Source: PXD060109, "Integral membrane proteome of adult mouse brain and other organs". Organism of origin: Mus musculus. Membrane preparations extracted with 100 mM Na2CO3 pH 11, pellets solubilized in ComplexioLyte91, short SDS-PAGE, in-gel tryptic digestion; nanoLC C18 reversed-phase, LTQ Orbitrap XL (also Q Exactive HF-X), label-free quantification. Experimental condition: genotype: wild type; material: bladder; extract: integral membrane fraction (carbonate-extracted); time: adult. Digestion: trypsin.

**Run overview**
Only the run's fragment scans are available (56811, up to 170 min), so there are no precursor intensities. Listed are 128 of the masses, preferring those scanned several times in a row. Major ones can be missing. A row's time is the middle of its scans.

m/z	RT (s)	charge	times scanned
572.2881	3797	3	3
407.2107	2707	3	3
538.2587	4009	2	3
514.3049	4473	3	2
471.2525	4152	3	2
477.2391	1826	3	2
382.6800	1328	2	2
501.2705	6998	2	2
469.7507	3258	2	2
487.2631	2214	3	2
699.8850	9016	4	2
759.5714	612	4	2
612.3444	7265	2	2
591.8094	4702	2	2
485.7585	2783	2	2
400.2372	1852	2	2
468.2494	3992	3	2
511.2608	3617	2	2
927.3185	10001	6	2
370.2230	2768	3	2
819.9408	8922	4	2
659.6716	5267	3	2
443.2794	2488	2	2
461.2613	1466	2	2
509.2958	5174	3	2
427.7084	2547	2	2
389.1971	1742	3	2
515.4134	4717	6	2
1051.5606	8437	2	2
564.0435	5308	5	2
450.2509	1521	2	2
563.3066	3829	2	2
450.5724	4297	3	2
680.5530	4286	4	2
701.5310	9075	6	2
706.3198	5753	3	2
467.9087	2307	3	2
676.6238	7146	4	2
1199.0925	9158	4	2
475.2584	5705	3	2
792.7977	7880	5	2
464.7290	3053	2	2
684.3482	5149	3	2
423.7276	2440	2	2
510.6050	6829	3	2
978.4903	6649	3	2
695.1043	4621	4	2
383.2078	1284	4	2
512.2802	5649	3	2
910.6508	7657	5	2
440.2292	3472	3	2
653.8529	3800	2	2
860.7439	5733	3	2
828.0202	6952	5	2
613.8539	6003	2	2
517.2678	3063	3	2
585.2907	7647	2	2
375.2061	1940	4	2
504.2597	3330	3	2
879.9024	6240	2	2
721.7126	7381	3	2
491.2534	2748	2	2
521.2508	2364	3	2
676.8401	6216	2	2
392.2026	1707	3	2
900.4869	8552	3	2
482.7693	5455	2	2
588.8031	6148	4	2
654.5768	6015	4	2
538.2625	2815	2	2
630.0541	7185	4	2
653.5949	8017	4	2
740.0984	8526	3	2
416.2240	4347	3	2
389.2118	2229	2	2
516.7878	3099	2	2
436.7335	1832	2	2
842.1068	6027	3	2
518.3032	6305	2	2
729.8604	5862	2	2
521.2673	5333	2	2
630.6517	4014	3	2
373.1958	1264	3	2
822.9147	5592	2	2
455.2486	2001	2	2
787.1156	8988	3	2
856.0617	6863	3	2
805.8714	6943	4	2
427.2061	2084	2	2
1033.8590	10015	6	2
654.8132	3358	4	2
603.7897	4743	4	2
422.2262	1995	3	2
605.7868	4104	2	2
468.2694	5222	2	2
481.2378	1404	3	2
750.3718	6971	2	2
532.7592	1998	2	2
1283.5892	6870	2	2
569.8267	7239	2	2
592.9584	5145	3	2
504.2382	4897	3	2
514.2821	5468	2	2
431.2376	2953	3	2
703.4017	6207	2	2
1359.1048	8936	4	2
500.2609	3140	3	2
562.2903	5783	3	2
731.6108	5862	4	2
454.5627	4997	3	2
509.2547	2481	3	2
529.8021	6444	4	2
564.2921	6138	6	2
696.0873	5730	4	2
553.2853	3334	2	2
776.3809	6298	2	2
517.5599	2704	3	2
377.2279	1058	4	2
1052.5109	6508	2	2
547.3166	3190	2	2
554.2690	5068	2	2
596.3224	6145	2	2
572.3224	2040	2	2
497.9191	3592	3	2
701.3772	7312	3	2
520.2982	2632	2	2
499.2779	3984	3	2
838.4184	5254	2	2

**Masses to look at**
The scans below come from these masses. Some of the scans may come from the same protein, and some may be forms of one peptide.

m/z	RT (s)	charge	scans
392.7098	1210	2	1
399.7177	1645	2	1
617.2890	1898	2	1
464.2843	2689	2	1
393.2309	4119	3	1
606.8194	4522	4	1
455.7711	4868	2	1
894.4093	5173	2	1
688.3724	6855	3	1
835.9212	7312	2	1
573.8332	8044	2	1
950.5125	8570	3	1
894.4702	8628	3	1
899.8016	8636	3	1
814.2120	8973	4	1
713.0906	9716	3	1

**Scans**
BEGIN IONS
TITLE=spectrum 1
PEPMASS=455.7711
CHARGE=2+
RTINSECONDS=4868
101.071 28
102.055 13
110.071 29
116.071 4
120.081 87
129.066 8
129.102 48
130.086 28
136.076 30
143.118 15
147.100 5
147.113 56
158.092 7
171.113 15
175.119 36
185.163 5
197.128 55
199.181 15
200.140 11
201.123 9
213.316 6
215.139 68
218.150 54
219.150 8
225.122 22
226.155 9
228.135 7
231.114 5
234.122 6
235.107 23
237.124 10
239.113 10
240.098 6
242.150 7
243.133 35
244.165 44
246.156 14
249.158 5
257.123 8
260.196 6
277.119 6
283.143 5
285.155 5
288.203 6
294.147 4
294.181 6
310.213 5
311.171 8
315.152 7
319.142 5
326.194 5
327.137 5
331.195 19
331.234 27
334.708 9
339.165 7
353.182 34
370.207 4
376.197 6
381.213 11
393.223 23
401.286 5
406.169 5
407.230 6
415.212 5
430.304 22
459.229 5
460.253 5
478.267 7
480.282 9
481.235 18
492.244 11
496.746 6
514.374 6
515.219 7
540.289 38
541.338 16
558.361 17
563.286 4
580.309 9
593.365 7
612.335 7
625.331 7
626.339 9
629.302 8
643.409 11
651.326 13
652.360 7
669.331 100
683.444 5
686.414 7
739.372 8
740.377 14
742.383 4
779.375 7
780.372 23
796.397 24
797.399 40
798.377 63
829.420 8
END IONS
Peaks accounted for: y1+ (147.113) | y2+ (218.150) | y3+ (331.234) | y4+ (430.304) | y5+ (558.361) | y6+ (686.414) | b2+ (225.122) | b3+ (353.182) | b4+ (481.235) | b5+ (580.309) | y1-H2O+ (129.102) | y1-NH3+ (130.086) | y2-H2O+ (200.140) | y2-NH3+ (201.123) | y5-NH3+ (541.338) | b5-NH3+ (563.286) | a2+ (197.128) | internal-LQQ (370.207) | immonium Q (101.071)
Candidate: [Gln->pyro-Glu]-QLQQVIAK, probability 0.99
From: Fibrinogen alpha chain (Fga, E9PV24)
Further peaks fit a co-eluting peptide: LGNFFSPK (2+), giving b2+ (171.113) | y2+ (244.165) | b3+ (285.155) | y3+ (331.195) | y4+ (478.267) | y5+ (625.331) | y6+ (739.372) | y7+ (796.397)

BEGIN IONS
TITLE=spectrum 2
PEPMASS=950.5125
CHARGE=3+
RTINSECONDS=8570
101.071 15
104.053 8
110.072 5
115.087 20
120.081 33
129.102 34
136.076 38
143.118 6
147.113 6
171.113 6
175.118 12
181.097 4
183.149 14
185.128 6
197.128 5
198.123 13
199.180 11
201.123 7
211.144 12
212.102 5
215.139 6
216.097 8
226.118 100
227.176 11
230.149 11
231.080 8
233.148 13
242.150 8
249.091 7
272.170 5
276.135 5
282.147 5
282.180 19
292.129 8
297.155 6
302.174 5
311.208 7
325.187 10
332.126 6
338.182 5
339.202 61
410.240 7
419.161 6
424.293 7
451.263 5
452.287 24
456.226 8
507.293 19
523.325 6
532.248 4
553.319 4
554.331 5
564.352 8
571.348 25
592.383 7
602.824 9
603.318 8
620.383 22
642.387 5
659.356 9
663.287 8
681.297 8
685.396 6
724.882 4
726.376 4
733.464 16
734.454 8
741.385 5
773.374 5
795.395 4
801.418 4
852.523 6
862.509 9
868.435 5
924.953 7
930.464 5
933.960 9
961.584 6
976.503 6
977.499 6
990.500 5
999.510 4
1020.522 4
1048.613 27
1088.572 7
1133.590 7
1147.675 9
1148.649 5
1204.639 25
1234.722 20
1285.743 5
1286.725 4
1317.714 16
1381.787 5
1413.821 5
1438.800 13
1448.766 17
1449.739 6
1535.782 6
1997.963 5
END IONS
Peaks accounted for: y2+ (233.148) | y5+ (571.348) | y6+ (642.387) | y8+ (852.523) | b2+ (230.149) | b5+ (554.331) | b9+ (1020.522) | b10+ (1133.590) | b11+ (1204.639) | b11++ (602.824) | b12+ (1317.714) | b12++ (659.356) | b13+ (1448.766) | b13++ (724.882) | b14+ (1535.782) | b18++ (999.510) | y2-H2O+ (215.139) | b17-H2O++ (933.960) | b18-H2O++ (990.500) | internal-PLA (282.180) | internal-APQ (297.155) | internal-PNL (325.187) | internal-PQL (339.202) | internal-LAPQ (410.240) | internal-PQLI (452.287) | internal-PNLM (456.226) | internal-PLAPQ (507.293) | immonium Q (101.071) | immonium M (104.053) | immonium F (120.081)
Candidate: TKPNLMFSTLAIMSTM[Oxidation]TLPLAPQLIT, probability 0.90
From: NADH-ubiquinone oxidoreductase chain 2 (mt-Nd2, P03893)

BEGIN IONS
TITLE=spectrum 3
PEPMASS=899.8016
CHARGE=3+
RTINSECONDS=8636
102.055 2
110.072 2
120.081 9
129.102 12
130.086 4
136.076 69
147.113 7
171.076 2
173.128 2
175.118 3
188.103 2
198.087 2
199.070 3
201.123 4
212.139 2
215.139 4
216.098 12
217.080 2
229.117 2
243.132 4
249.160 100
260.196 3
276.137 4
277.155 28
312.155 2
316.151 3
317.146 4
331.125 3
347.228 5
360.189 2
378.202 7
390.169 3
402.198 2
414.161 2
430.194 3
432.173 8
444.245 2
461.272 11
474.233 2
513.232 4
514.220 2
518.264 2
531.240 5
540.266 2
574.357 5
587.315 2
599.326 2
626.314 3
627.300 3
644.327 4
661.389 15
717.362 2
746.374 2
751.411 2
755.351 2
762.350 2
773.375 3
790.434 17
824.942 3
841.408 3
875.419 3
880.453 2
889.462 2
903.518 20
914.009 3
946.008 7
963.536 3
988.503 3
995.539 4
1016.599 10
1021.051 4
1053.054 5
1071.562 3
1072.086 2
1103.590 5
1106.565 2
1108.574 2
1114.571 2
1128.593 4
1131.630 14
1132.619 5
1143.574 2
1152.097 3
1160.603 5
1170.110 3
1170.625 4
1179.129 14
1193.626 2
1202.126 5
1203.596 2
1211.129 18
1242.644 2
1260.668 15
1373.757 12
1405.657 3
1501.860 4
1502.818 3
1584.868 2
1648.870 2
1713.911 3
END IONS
Peaks accounted for: y1+ (147.113) | y2+ (260.196) | y3+ (347.228) | y4+ (461.272) | y5+ (574.357) | y6+ (661.389) | y7+ (790.434) | y8+ (903.518) | y9+ (1016.599) | y10+ (1131.630) | y11+ (1260.668) | y12+ (1373.757) | y13+ (1501.860) | y14+ (1648.870) | y14++ (824.942) | y15++ (889.462) | y16++ (946.008) | y17++ (995.539) | y18++ (1053.054) | y19++ (1103.590) | y20++ (1160.603) | y21++ (1211.129) | b2+ (277.155) | b3+ (378.202) | b14++ (841.408) | y1-H2O+ (129.102) | y1-NH3+ (130.086) | y4-NH3+ (444.245) | y11-H2O+ (1242.644) | y15-H2O++ (880.453) | y16-CH4SO++ (914.009) | y18-CH4SO++ (1021.051) | y20-NH3++ (1152.097) | y21-CH4SO++ (1179.129) | y21-H2O++ (1202.126) | b3-H2O+ (360.189) | b4-H2O+ (474.233) | a2+ (249.160) | internal-SI-CO (173.128) | internal-TN-CO (188.103) | internal-TN-H2O (198.087) | internal-TD-H2O (199.070) | internal-SI (201.123) | internal-IT (215.139) | internal-TN (216.098) | internal-TD (217.080) | internal-DI (229.117) | internal-LE (243.132) | internal-M[Oxidation]K (276.137) | internal-TDV (316.151) | internal-TNT (317.146) | internal-NTD (331.125) | internal-LEM[Oxidation] (390.169) | internal-SINS (402.198) | internal-NTDV (430.194) | internal-TNTD (432.173) | internal-LEM[Oxidation]K (518.264) | immonium E (102.055) | immonium Y (136.076)
Candidate: YITNTDVLEM[Oxidation]KLEDILESINSIK, probability 0.99
From: Transmembrane emp24 domain-containing protein 5 (Tmed5, Q9CXE7)

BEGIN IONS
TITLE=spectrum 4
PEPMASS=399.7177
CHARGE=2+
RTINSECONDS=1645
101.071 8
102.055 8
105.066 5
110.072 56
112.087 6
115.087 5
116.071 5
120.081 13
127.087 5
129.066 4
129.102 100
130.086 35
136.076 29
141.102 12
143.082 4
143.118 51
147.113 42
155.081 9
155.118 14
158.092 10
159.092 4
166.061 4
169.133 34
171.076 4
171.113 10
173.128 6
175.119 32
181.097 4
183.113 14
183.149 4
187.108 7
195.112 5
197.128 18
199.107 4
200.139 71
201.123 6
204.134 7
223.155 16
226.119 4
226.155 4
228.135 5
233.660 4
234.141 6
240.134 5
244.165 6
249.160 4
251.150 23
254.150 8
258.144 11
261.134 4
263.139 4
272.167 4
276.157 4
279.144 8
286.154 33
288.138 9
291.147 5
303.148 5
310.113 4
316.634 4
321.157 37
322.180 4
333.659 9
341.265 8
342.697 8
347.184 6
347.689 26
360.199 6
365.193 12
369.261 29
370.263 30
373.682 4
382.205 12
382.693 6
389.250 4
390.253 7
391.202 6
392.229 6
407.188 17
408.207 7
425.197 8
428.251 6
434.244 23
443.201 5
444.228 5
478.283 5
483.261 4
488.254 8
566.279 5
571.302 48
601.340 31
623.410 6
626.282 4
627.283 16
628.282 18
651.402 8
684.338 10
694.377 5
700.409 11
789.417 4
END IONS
Peaks accounted for: y1+ (147.113) | y2+ (321.157) | y3+ (434.244) | y4+ (571.302) | y4++ (286.154) | b2+ (171.113) | b3+ (228.135) | b4+ (365.193) | b5+ (478.283) | y1-H2O+ (129.102) | y1-NH3+ (130.086) | y2-H2O+ (303.148) | b4-H2O+ (347.184) | a2+ (143.118) | a3+ (200.139) | parent-NH3++ (391.202) | internal-HLC[Propionamide] (425.197) | immonium H (110.072)
Candidate: GIGHLC[Propionamide]K, probability 0.60 or something unlisted, probability 0.40
From: L-serine dehydratase/L-threonine deaminase (Sds, Q8VBT2), if the peptide is right

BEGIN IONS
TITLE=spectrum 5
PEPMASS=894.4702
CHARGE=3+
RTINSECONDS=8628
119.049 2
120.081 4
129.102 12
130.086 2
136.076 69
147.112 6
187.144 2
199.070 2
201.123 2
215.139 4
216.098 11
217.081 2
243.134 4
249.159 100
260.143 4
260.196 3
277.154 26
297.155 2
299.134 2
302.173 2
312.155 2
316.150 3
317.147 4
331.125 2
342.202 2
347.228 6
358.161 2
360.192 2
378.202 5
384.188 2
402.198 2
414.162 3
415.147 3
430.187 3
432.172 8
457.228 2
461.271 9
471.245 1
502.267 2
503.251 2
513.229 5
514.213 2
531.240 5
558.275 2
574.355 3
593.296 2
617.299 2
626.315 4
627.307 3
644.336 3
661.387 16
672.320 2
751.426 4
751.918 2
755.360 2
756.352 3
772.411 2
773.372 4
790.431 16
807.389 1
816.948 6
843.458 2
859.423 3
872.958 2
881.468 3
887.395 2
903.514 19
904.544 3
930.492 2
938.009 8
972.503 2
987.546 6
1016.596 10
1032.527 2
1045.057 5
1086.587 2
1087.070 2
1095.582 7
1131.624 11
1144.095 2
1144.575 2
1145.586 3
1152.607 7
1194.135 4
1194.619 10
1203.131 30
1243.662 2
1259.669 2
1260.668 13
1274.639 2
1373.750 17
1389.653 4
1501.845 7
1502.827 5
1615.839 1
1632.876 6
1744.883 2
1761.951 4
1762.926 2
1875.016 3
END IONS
Compared with scan 3, the neutral mass is about 15.99 Da lighter. Recurring here: scan 3's y6+, y7+, y8+, y9+, y10+, y11+, y12+ and y13+. Shifted by that mass, divided by the ion's charge: scan 3's y14+ to 1632.876, y14++ to 816.948, y15++ to 881.468, y16++ to 938.009, y17++ to 987.546.
Peaks accounted for: y1+ (147.112) | y2+ (260.196) | y3+ (347.228) | y4+ (461.271) | y5+ (574.355) | y6+ (661.387) | y7+ (790.431) | y8+ (903.514) | y9+ (1016.596) | y10+ (1131.624) | y11+ (1260.668) | y12+ (1373.750) | y13+ (1501.845) | y13++ (751.426) | y14+ (1632.876) | y14++ (816.948) | y15++ (881.468) | y16+ (1875.016) | y16++ (938.009) | y17++ (987.546) | y18++ (1045.057) | y19++ (1095.582) | y20++ (1152.607) | y21++ (1203.131) | y22++ (1259.669) | b2+ (277.154) | b3+ (378.202) | b5+ (593.296) | b7+ (807.389) | y1-H2O+ (129.102) | y1-NH3+ (130.086) | y15-NH3++ (872.958) | y19-NH3++ (1087.070) | y20-NH3++ (1144.095) | y21-NH3++ (1194.619) | b3-H2O+ (360.192) | a2+ (249.159) | internal-IT-CO (187.144) | internal-TD-H2O (199.070) | internal-SI (201.123) | internal-IT (215.139) | internal-TN (216.098) | internal-TD (217.081) | internal-LE (243.134) | internal-MK (260.143) | internal-TNT-H2O (299.134) | internal-TDV (316.150) | internal-TNT (317.147) | internal-NTD (331.125) | internal-VLE (342.202) | internal-LED (358.161) | internal-SINS (402.198) | internal-TNTD (432.172) | internal-DVLE (457.228) | internal-LEDI (471.245) | internal-LEMK (502.267) | immonium Y (136.076)
Candidate: YITNTDVLEMKLEDILESINSIK, probability 0.99
From: Transmembrane emp24 domain-containing protein 5 (Tmed5, Q9CXE7)

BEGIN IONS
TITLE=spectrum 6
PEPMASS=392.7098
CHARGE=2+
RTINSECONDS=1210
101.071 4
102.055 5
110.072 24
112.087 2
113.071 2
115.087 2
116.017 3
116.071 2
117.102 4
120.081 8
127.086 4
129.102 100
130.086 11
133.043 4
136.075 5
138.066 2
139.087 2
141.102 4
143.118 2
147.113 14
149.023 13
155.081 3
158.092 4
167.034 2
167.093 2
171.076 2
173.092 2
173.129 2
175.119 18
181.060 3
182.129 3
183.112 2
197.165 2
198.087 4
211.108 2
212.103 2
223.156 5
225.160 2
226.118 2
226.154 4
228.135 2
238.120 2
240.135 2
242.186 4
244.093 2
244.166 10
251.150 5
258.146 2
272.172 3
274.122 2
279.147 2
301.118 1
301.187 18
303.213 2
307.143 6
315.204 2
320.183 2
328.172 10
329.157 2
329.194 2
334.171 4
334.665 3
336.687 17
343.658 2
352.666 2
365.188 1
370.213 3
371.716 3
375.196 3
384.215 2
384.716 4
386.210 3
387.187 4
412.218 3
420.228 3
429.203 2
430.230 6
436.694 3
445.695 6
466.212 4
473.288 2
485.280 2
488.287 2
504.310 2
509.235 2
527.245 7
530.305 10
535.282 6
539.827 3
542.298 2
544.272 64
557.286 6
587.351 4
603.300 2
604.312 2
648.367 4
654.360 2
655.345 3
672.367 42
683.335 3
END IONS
Peaks accounted for: y1+ (147.113) | y2+ (307.143) | y3+ (420.228) | y4+ (557.286) | y4++ (279.147) | b3+ (228.135) | y1-H2O+ (129.102) | y1-NH3+ (130.086) | a2+ (143.118) | immonium H (110.072) | immonium C(cam) (133.043)
Candidate: GIGHLC[Carbamidomethyl]K, probability 0.90
From: L-serine dehydratase/L-threonine deaminase (Sds, Q8VBT2)

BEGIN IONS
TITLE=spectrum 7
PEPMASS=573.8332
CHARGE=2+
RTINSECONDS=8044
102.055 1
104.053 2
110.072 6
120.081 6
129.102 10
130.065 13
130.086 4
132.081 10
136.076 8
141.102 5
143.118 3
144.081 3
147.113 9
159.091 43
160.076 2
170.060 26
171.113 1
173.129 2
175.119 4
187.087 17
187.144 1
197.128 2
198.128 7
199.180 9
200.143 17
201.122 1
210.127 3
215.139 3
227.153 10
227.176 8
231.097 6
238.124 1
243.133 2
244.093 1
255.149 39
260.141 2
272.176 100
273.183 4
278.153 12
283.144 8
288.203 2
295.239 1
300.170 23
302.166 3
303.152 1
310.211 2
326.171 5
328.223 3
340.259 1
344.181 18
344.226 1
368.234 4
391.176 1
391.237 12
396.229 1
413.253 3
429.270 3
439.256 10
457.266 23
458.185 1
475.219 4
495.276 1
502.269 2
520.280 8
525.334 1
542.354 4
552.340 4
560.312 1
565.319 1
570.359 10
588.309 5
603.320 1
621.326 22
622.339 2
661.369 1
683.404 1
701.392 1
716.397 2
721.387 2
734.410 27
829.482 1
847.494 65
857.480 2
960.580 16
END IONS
Peaks accounted for: y1+ (147.113) | y2+ (278.153) | y3+ (391.237) | y4+ (520.280) | y5+ (621.326) | y6+ (734.410) | y7+ (847.494) | y8+ (960.580) | b2+ (300.170) | b3+ (413.253) | y1-H2O+ (129.102) | y1-NH3+ (130.086) | y2-H2O+ (260.141) | y4-H2O+ (502.269) | y5-H2O+ (603.320) | y5-H2O++ (302.166) | y6-H2O+ (716.397) | y7-H2O+ (829.482) | a2+ (272.176) | parent-NH3++ (565.319) | internal-IT-CO (187.144) | internal-IT-H2O (197.128) | internal-II-CO (199.180) | internal-IT (215.139) | internal-II (227.176) | internal-TE (231.097) | internal-EL (243.133) | internal-IIT-H2O (310.211) | internal-ITE-H2O (326.171) | internal-IIT (328.223) | internal-III (340.259) | internal-ITE (344.181) | internal-IITE (457.266) | internal-TELM (475.219) | immonium E (102.055) | immonium M (104.053) | immonium W (159.091)
Candidate: WIIITELMK, probability 0.99
From: NADH-ubiquinone oxidoreductase chain 2 (mt-Nd2, P03893)

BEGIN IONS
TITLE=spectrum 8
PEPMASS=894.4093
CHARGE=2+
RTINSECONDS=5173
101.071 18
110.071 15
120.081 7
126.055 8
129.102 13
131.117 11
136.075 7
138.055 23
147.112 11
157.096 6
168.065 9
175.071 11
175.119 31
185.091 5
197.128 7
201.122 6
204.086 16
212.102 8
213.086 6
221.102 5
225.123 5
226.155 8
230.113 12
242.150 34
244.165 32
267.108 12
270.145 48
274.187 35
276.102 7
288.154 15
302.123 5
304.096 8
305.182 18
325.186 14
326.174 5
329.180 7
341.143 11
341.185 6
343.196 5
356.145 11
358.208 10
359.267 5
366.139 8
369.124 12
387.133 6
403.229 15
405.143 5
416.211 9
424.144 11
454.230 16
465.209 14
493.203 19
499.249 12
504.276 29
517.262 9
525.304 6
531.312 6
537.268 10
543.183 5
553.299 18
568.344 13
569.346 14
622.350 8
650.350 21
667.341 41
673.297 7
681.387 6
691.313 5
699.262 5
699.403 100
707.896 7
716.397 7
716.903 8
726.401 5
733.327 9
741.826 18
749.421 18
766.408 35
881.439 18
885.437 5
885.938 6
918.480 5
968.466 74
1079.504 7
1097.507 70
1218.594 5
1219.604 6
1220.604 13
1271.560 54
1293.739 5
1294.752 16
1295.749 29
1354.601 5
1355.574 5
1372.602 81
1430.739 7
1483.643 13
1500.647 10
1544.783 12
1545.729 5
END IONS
Peaks accounted for: no assignments
Candidate: unassigned

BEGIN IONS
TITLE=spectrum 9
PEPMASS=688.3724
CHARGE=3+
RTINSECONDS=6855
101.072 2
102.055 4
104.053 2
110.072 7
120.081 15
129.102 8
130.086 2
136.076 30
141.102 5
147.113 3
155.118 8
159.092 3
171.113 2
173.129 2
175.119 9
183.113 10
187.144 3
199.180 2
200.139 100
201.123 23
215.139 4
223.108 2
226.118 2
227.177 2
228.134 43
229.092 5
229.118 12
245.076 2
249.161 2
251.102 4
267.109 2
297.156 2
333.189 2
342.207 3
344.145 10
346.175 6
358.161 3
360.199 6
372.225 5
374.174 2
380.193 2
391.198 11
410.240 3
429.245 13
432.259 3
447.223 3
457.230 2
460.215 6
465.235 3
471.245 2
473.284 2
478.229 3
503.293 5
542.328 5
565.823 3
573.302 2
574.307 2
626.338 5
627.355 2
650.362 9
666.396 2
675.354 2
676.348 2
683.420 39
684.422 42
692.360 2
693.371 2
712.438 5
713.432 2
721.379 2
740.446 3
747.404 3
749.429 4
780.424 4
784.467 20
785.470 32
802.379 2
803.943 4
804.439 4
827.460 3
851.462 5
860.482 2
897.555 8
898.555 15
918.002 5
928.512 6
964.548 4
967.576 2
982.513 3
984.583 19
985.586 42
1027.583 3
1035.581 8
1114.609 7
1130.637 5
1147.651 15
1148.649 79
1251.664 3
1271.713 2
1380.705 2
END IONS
Peaks accounted for: y1+ (147.113) | y4+ (372.225) | y5+ (429.245) | y6+ (542.328) | y8+ (712.438) | y9+ (827.460) | y10+ (928.512) | y11+ (1027.583) | y12+ (1114.609) | y13+ (1251.664) | y13++ (626.338) | y14+ (1380.705) | y15++ (747.404) | y16++ (803.943) | y17++ (860.482) | y18++ (918.002) | y19++ (982.513) | b2+ (229.118) | b3+ (344.145) | b4+ (457.230) | b12++ (676.348) | y1-H2O+ (129.102) | y1-NH3+ (130.086) | y2-H2O+ (200.139) | a2+ (201.123) | immonium E (102.055) | immonium H (110.072) | y16++ iso1 (804.439)
Candidate: VEDIILEHSVTDGLLGPGAK, probability 0.99
From: Tetraspanin-15 (Tspan15, F7BWT7)
Further peaks fit a co-eluting peptide: NIYSLTPLLGQR (2+), giving y1+ (175.119) | b2+ (228.134) | y3+ (360.199) | b3+ (391.198) | y4+ (473.284) | b4+ (478.229) | y6+ (683.420) | b6+ (692.360) | y7+ (784.467) | y8+ (897.555) | y9+ (984.583) | y10+ (1147.651)

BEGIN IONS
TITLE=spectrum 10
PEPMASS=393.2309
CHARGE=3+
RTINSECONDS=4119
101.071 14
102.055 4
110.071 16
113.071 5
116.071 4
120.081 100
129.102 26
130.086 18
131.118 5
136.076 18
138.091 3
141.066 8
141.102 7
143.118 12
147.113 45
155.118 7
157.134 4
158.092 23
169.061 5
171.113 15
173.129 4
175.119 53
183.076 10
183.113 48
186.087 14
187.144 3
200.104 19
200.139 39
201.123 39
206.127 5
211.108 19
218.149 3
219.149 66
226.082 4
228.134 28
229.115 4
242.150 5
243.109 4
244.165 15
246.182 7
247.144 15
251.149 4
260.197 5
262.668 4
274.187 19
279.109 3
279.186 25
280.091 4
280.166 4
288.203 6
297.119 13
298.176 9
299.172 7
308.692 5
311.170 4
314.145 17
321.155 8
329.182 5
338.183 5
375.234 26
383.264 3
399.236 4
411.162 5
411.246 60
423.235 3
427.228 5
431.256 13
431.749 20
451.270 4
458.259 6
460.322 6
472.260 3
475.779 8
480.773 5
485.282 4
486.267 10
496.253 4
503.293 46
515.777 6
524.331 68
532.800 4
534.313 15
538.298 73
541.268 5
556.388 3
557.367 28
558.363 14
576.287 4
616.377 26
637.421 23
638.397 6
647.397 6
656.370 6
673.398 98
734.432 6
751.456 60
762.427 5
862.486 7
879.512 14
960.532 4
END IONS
Peaks accounted for: y1+ (175.119) | y2+ (274.187) | y3+ (411.246) | y3++ (206.127) | y4+ (524.331) | y4++ (262.668) | y6+ (751.456) | y7+ (879.512) | y8++ (475.779) | y9++ (532.800) | b2+ (228.134) | b3+ (299.172) | b4+ (427.228) | b5+ (541.268) | y1-NH3+ (158.092) | y6-NH3+ (734.432) | y7-NH3+ (862.486) | y7-NH3++ (431.749) | b2-NH3+ (211.108) | a2+ (200.139) | a4+ (399.236) | internal-NAQ (314.145) | immonium Q (101.071) | immonium H (110.071)
Candidate: LNAQNIIHVR, probability 0.99
From: Tetraspanin-15 (Tspan15, F7BWT7)

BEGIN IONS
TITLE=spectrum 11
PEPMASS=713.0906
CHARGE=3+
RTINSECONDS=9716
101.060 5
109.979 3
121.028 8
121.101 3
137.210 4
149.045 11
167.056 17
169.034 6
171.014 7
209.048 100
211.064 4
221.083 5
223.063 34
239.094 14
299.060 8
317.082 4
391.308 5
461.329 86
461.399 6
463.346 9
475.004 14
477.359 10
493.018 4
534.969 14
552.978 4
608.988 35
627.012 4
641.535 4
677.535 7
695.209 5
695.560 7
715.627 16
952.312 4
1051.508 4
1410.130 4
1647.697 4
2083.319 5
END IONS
Peaks accounted for: no assignments
Candidate: unknown

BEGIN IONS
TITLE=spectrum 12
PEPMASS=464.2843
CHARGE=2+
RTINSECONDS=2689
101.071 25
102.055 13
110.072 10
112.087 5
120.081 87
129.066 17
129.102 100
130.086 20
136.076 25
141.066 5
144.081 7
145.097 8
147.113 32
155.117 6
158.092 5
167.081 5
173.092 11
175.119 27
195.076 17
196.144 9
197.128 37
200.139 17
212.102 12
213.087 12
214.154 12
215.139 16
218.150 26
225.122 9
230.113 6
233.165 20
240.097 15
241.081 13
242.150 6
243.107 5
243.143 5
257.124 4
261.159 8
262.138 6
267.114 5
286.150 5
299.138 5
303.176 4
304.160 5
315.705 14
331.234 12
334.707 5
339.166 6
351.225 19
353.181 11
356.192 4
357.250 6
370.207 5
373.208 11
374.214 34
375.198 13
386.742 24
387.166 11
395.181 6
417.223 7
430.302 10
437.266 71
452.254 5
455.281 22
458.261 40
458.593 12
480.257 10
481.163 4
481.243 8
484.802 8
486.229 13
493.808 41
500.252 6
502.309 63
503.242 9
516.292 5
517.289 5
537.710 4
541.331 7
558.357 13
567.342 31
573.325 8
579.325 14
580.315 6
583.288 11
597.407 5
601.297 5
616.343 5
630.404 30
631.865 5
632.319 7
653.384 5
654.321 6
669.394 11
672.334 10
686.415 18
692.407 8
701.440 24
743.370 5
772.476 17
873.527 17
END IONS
Relative to scan 1, the neutral mass is about 17.03 Da heavier. Recurring here: that scan's y1+, y2+, y3+, y4+, y5+ and y6+. Shifted by that mass: scan 1's b2+ to 242.150, b3+ to 370.207.
Peaks accounted for: y1+ (147.113) | y2+ (218.150) | y3+ (331.234) | y4+ (430.302) | y5+ (558.357) | y6+ (686.415) | b2+ (242.150) | b3+ (370.207) | y1-H2O+ (129.102) | y1-NH3+ (130.086) | y2-H2O+ (200.139) | y5-NH3+ (541.331) | y6-NH3+ (669.394) | b2-NH3+ (225.122) | b3-NH3+ (353.181) | b4-H2O+ (480.257) | b4-NH3+ (481.243) | b5-H2O+ (579.325) | b6-H2O+ (692.407) | a1+ (101.071) | a2+ (214.154) | parent-H2O++ (455.281)
Candidate: QLQQVIAK, probability 0.99
From: Fibrinogen alpha chain (Fga, E9PV24)

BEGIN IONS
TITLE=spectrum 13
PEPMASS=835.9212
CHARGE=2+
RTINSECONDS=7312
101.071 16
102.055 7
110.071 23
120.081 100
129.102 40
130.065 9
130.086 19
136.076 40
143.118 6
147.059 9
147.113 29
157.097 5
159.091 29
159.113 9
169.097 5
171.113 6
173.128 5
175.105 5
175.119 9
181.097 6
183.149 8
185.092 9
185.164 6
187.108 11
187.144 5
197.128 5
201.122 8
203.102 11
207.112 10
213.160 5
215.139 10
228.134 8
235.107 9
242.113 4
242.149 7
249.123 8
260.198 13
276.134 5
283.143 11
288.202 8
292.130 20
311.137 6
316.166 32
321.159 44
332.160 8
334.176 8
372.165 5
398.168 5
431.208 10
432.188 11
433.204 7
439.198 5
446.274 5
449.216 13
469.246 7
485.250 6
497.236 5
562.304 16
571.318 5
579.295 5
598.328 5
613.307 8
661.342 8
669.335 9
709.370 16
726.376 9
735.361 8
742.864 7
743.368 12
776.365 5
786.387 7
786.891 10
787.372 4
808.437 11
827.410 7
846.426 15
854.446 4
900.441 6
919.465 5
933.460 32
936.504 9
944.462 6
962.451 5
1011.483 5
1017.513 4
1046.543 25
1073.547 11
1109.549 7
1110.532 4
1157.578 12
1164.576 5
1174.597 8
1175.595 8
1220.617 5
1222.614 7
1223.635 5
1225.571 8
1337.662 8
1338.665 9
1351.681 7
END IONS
Peaks accounted for: y1+ (147.113) | y2+ (260.198) | y3+ (446.274) | y6+ (808.437) | y7+ (936.504) | y8+ (1073.547) | y9+ (1220.617) | y10++ (661.342) | b2+ (203.102) | b10+ (1225.571) | y1-H2O+ (129.102) | y1-NH3+ (130.086) | y7-NH3+ (919.465) | b2-H2O+ (185.092) | b3-H2O+ (332.160) | b4-H2O+ (433.204) | b8-NH3++ (497.236) | a2+ (175.105) | parent-NH3++ (827.410) | immonium Q (101.071) | immonium H (110.071) | immonium F (120.081) | immonium W (159.091)
Candidate: TTFTFHQFSQWLK, probability 0.99
From: Lipase maturation factor 2 (Lmf2, Q8C3X8)

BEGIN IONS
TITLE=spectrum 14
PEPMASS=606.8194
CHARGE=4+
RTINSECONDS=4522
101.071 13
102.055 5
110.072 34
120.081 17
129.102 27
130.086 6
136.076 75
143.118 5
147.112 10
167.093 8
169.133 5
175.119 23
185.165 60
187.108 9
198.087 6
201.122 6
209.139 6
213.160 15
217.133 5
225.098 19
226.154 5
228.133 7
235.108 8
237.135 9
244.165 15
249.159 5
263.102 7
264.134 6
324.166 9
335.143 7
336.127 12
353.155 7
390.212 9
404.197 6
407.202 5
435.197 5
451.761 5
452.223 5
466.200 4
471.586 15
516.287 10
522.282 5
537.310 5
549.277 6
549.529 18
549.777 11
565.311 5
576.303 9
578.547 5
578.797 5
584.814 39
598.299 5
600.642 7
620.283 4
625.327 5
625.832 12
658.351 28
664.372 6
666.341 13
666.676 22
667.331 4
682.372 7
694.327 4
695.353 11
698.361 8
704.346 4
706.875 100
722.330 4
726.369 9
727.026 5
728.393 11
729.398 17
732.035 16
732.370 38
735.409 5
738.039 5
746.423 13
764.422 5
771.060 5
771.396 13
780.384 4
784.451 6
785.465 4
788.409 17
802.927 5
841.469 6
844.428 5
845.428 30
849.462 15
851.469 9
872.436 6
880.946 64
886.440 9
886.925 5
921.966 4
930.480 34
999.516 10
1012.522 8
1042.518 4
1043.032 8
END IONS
Peaks accounted for: y1+ (175.119) | y6+ (746.423) | y7++ (451.761) | y8++ (516.287) | y9++ (584.814) | y9+++ (390.212) | y10++ (658.351) | y11++ (706.875) | y11+++ (471.586) | y12++ (788.409) | y13++ (845.428) | y14++ (880.946) | y15++ (930.480) | y16+++ (666.341) | y17++ (1042.518) | y17+++ (695.353) | y18+++ (738.039) | y19+++ (771.060) | y19++++ (578.547) | b2+ (213.160) | b5+ (565.311) | b6+ (664.372) | b7+ (735.409) | b8+ (849.462) | b9+ (1012.522) | y6-NH3+ (729.398) | y9-NH3++ (576.303) | y11-NH3++ (698.361) | y14-NH3++ (872.436) | y15-NH3++ (921.966) | a2+ (185.165) | internal-HV-CO (209.139) | internal-SH (225.098) | internal-VQ (228.133) | internal-HV (237.135) | internal-SHV (324.166) | internal-QSH-H2O (335.143) | internal-QSH (353.155) | internal-VQSH (452.223) | internal-PFHER (667.331) | immonium Q (101.071) | immonium E (102.055) | immonium H (110.072) | immonium F (120.081) | immonium Y (136.076) | y19++++ iso1 (578.797) | y16+++ iso1 (666.676) | y19+++ iso1 (771.396)
Candidate: LVQSHVANYPFHERPPTYLR, probability 0.99
From: Lipase maturation factor 2 (Lmf2, Q8C3X8)

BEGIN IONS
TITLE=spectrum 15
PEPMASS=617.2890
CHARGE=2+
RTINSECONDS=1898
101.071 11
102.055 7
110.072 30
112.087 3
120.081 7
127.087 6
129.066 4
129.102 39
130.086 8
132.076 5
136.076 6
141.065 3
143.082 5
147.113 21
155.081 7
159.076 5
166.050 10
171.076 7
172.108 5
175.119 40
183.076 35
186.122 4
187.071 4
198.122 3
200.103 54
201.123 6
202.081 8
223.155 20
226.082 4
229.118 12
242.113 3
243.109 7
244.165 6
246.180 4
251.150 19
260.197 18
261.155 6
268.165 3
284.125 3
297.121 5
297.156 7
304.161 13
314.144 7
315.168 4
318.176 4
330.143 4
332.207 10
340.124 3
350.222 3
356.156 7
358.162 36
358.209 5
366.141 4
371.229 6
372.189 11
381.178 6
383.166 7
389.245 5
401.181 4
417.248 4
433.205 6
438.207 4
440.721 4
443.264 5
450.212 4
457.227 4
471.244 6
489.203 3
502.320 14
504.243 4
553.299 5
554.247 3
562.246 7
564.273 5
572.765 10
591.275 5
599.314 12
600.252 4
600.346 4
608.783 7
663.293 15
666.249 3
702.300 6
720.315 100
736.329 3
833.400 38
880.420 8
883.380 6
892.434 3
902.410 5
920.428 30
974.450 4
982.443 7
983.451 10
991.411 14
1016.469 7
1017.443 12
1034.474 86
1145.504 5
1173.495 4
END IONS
Peaks accounted for: y1+ (175.119) | y2+ (304.161) | y3+ (433.205) | y4+ (562.246) | y5+ (663.293) | y6+ (720.315) | y7+ (833.400) | y8+ (920.428) | y9+ (1034.474) | b2+ (200.103) | b3+ (314.144) | b4+ (401.181) | y6-H2O+ (702.300) | y9-H2O+ (1016.469) | y9-NH3+ (1017.443) | y10-NH3+ (1145.504) | y10-H2O++ (572.765) | b2-NH3+ (183.076) | b3-NH3+ (297.121) | b4-H2O+ (383.166) | a2+ (172.108) | internal-GT-H2O (141.065) | internal-GT (159.076) | internal-SL (201.123) | internal-NS (202.081) | internal-QN (243.109) | internal-NSL-H2O (297.156) | internal-NSL (315.168) | internal-QNS (330.143) | internal-NSLG (372.189) | immonium Q (101.071) | immonium E (102.055) | immonium R-NH3 (112.087)
Candidate: AQNSLGTEEER, probability 0.99
From: MFS-type transporter SLC18B1 (Slc18b1, D3Z5L6)

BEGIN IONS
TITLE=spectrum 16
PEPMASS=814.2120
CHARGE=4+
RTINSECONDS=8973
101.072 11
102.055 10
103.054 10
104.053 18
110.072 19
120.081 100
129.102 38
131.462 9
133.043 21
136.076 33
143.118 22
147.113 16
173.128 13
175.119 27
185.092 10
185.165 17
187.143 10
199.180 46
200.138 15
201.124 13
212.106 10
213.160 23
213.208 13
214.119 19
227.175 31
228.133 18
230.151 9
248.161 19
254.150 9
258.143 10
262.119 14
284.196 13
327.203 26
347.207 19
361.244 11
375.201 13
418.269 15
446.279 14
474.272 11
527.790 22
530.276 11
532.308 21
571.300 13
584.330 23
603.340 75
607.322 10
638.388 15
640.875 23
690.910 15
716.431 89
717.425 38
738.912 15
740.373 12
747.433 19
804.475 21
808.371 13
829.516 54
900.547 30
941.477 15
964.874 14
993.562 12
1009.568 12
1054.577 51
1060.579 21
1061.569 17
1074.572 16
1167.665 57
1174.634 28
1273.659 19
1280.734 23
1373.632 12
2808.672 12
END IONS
Peaks accounted for: y1+ (147.113) | y2+ (248.161) | y3+ (361.244) | y4+ (418.269) | y5+ (532.308) | y6+ (603.340) | y7+ (716.431) | y8+ (829.516) | y9+ (900.547) | y10+ (1060.579) | y11+ (1174.634) | b2+ (227.175) | b5+ (530.276) | b10+ (1054.577) | b10++ (527.790) | b11+ (1167.665) | b11++ (584.330) | b12+ (1280.734) | b12++ (640.875) | b14++ (747.433) | y1-H2O+ (129.102) | y2-H2O+ (230.151) | y4-NH3++ (201.124) | y5-NH3++ (258.143) | b14-NH3++ (738.912) | a2+ (199.180) | internal-LV-CO (185.165) | internal-NI-CO (200.138) | internal-LV (213.160) | internal-VN (214.119) | internal-NI (228.133) | internal-FGG (262.119) | internal-LVN (327.203) | internal-NIF (375.201) | internal-VNIF (474.272) | internal-PKVEAI (638.388) | immonium E (102.055) | immonium F (120.081) | immonium C(cam) (133.043)
Candidate: LLTSDPKVEAILVNIFGGIVNC[Carbamidomethyl]AIIANGITK, probability 0.99
From: Succinate--CoA ligase [GDP-forming] subunit beta, mitochondrial (Suclg2, Q9Z2I8)

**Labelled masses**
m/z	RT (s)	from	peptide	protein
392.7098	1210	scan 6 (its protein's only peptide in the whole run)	GIGHLC[Carbamidomethyl]K	Sds (rests on one peptide)
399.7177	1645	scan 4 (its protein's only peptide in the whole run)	GIGHLC[Propionamide]K (uncertain)	Sds, if the peptide is right (rests on one peptide)
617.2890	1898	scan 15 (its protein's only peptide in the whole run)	AQNSLGTEEER	Slc18b1 (rests on one peptide)
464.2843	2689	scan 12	QLQQVIAK	Fga
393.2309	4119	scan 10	LNAQNIIHVR	Tspan15
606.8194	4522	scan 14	LVQSHVANYPFHERPPTYLR	Lmf2
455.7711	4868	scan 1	[Gln->pyro-Glu]-QLQQVIAK	Fga
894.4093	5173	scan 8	no label	-
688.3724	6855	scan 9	VEDIILEHSVTDGLLGPGAK	Tspan15
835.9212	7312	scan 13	TTFTFHQFSQWLK	Lmf2
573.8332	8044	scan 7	WIIITELMK	mt-Nd2
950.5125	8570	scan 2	TKPNLMFSTLAIMSTM[Oxidation]TLPLAPQLIT	mt-Nd2
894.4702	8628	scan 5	YITNTDVLEMKLEDILESINSIK	Tmed5
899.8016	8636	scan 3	YITNTDVLEM[Oxidation]KLEDILESINSIK	Tmed5
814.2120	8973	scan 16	LLTSDPKVEAILVNIFGGIVNC[Carbamidomethyl]AIIANGITK	Suclg2
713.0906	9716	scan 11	no label	-

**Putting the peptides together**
- Scans 2 and 7: 2 peptides of NADH-ubiquinone oxidoreductase chain 2 (mt-Nd2, P03893). These scans cover residues 264-272 and 320-345 of its 345 residues.
- Scans 9 and 10: 2 peptides of Tetraspanin-15 (Tspan15, F7BWT7). These scans cover residues 208-217 and 259-278 of its 294 residues.
- Scans 13 and 14: 2 peptides of Lipase maturation factor 2 (Lmf2, Q8C3X8). These scans cover residues 349-361 and 538-557 of its 702 residues.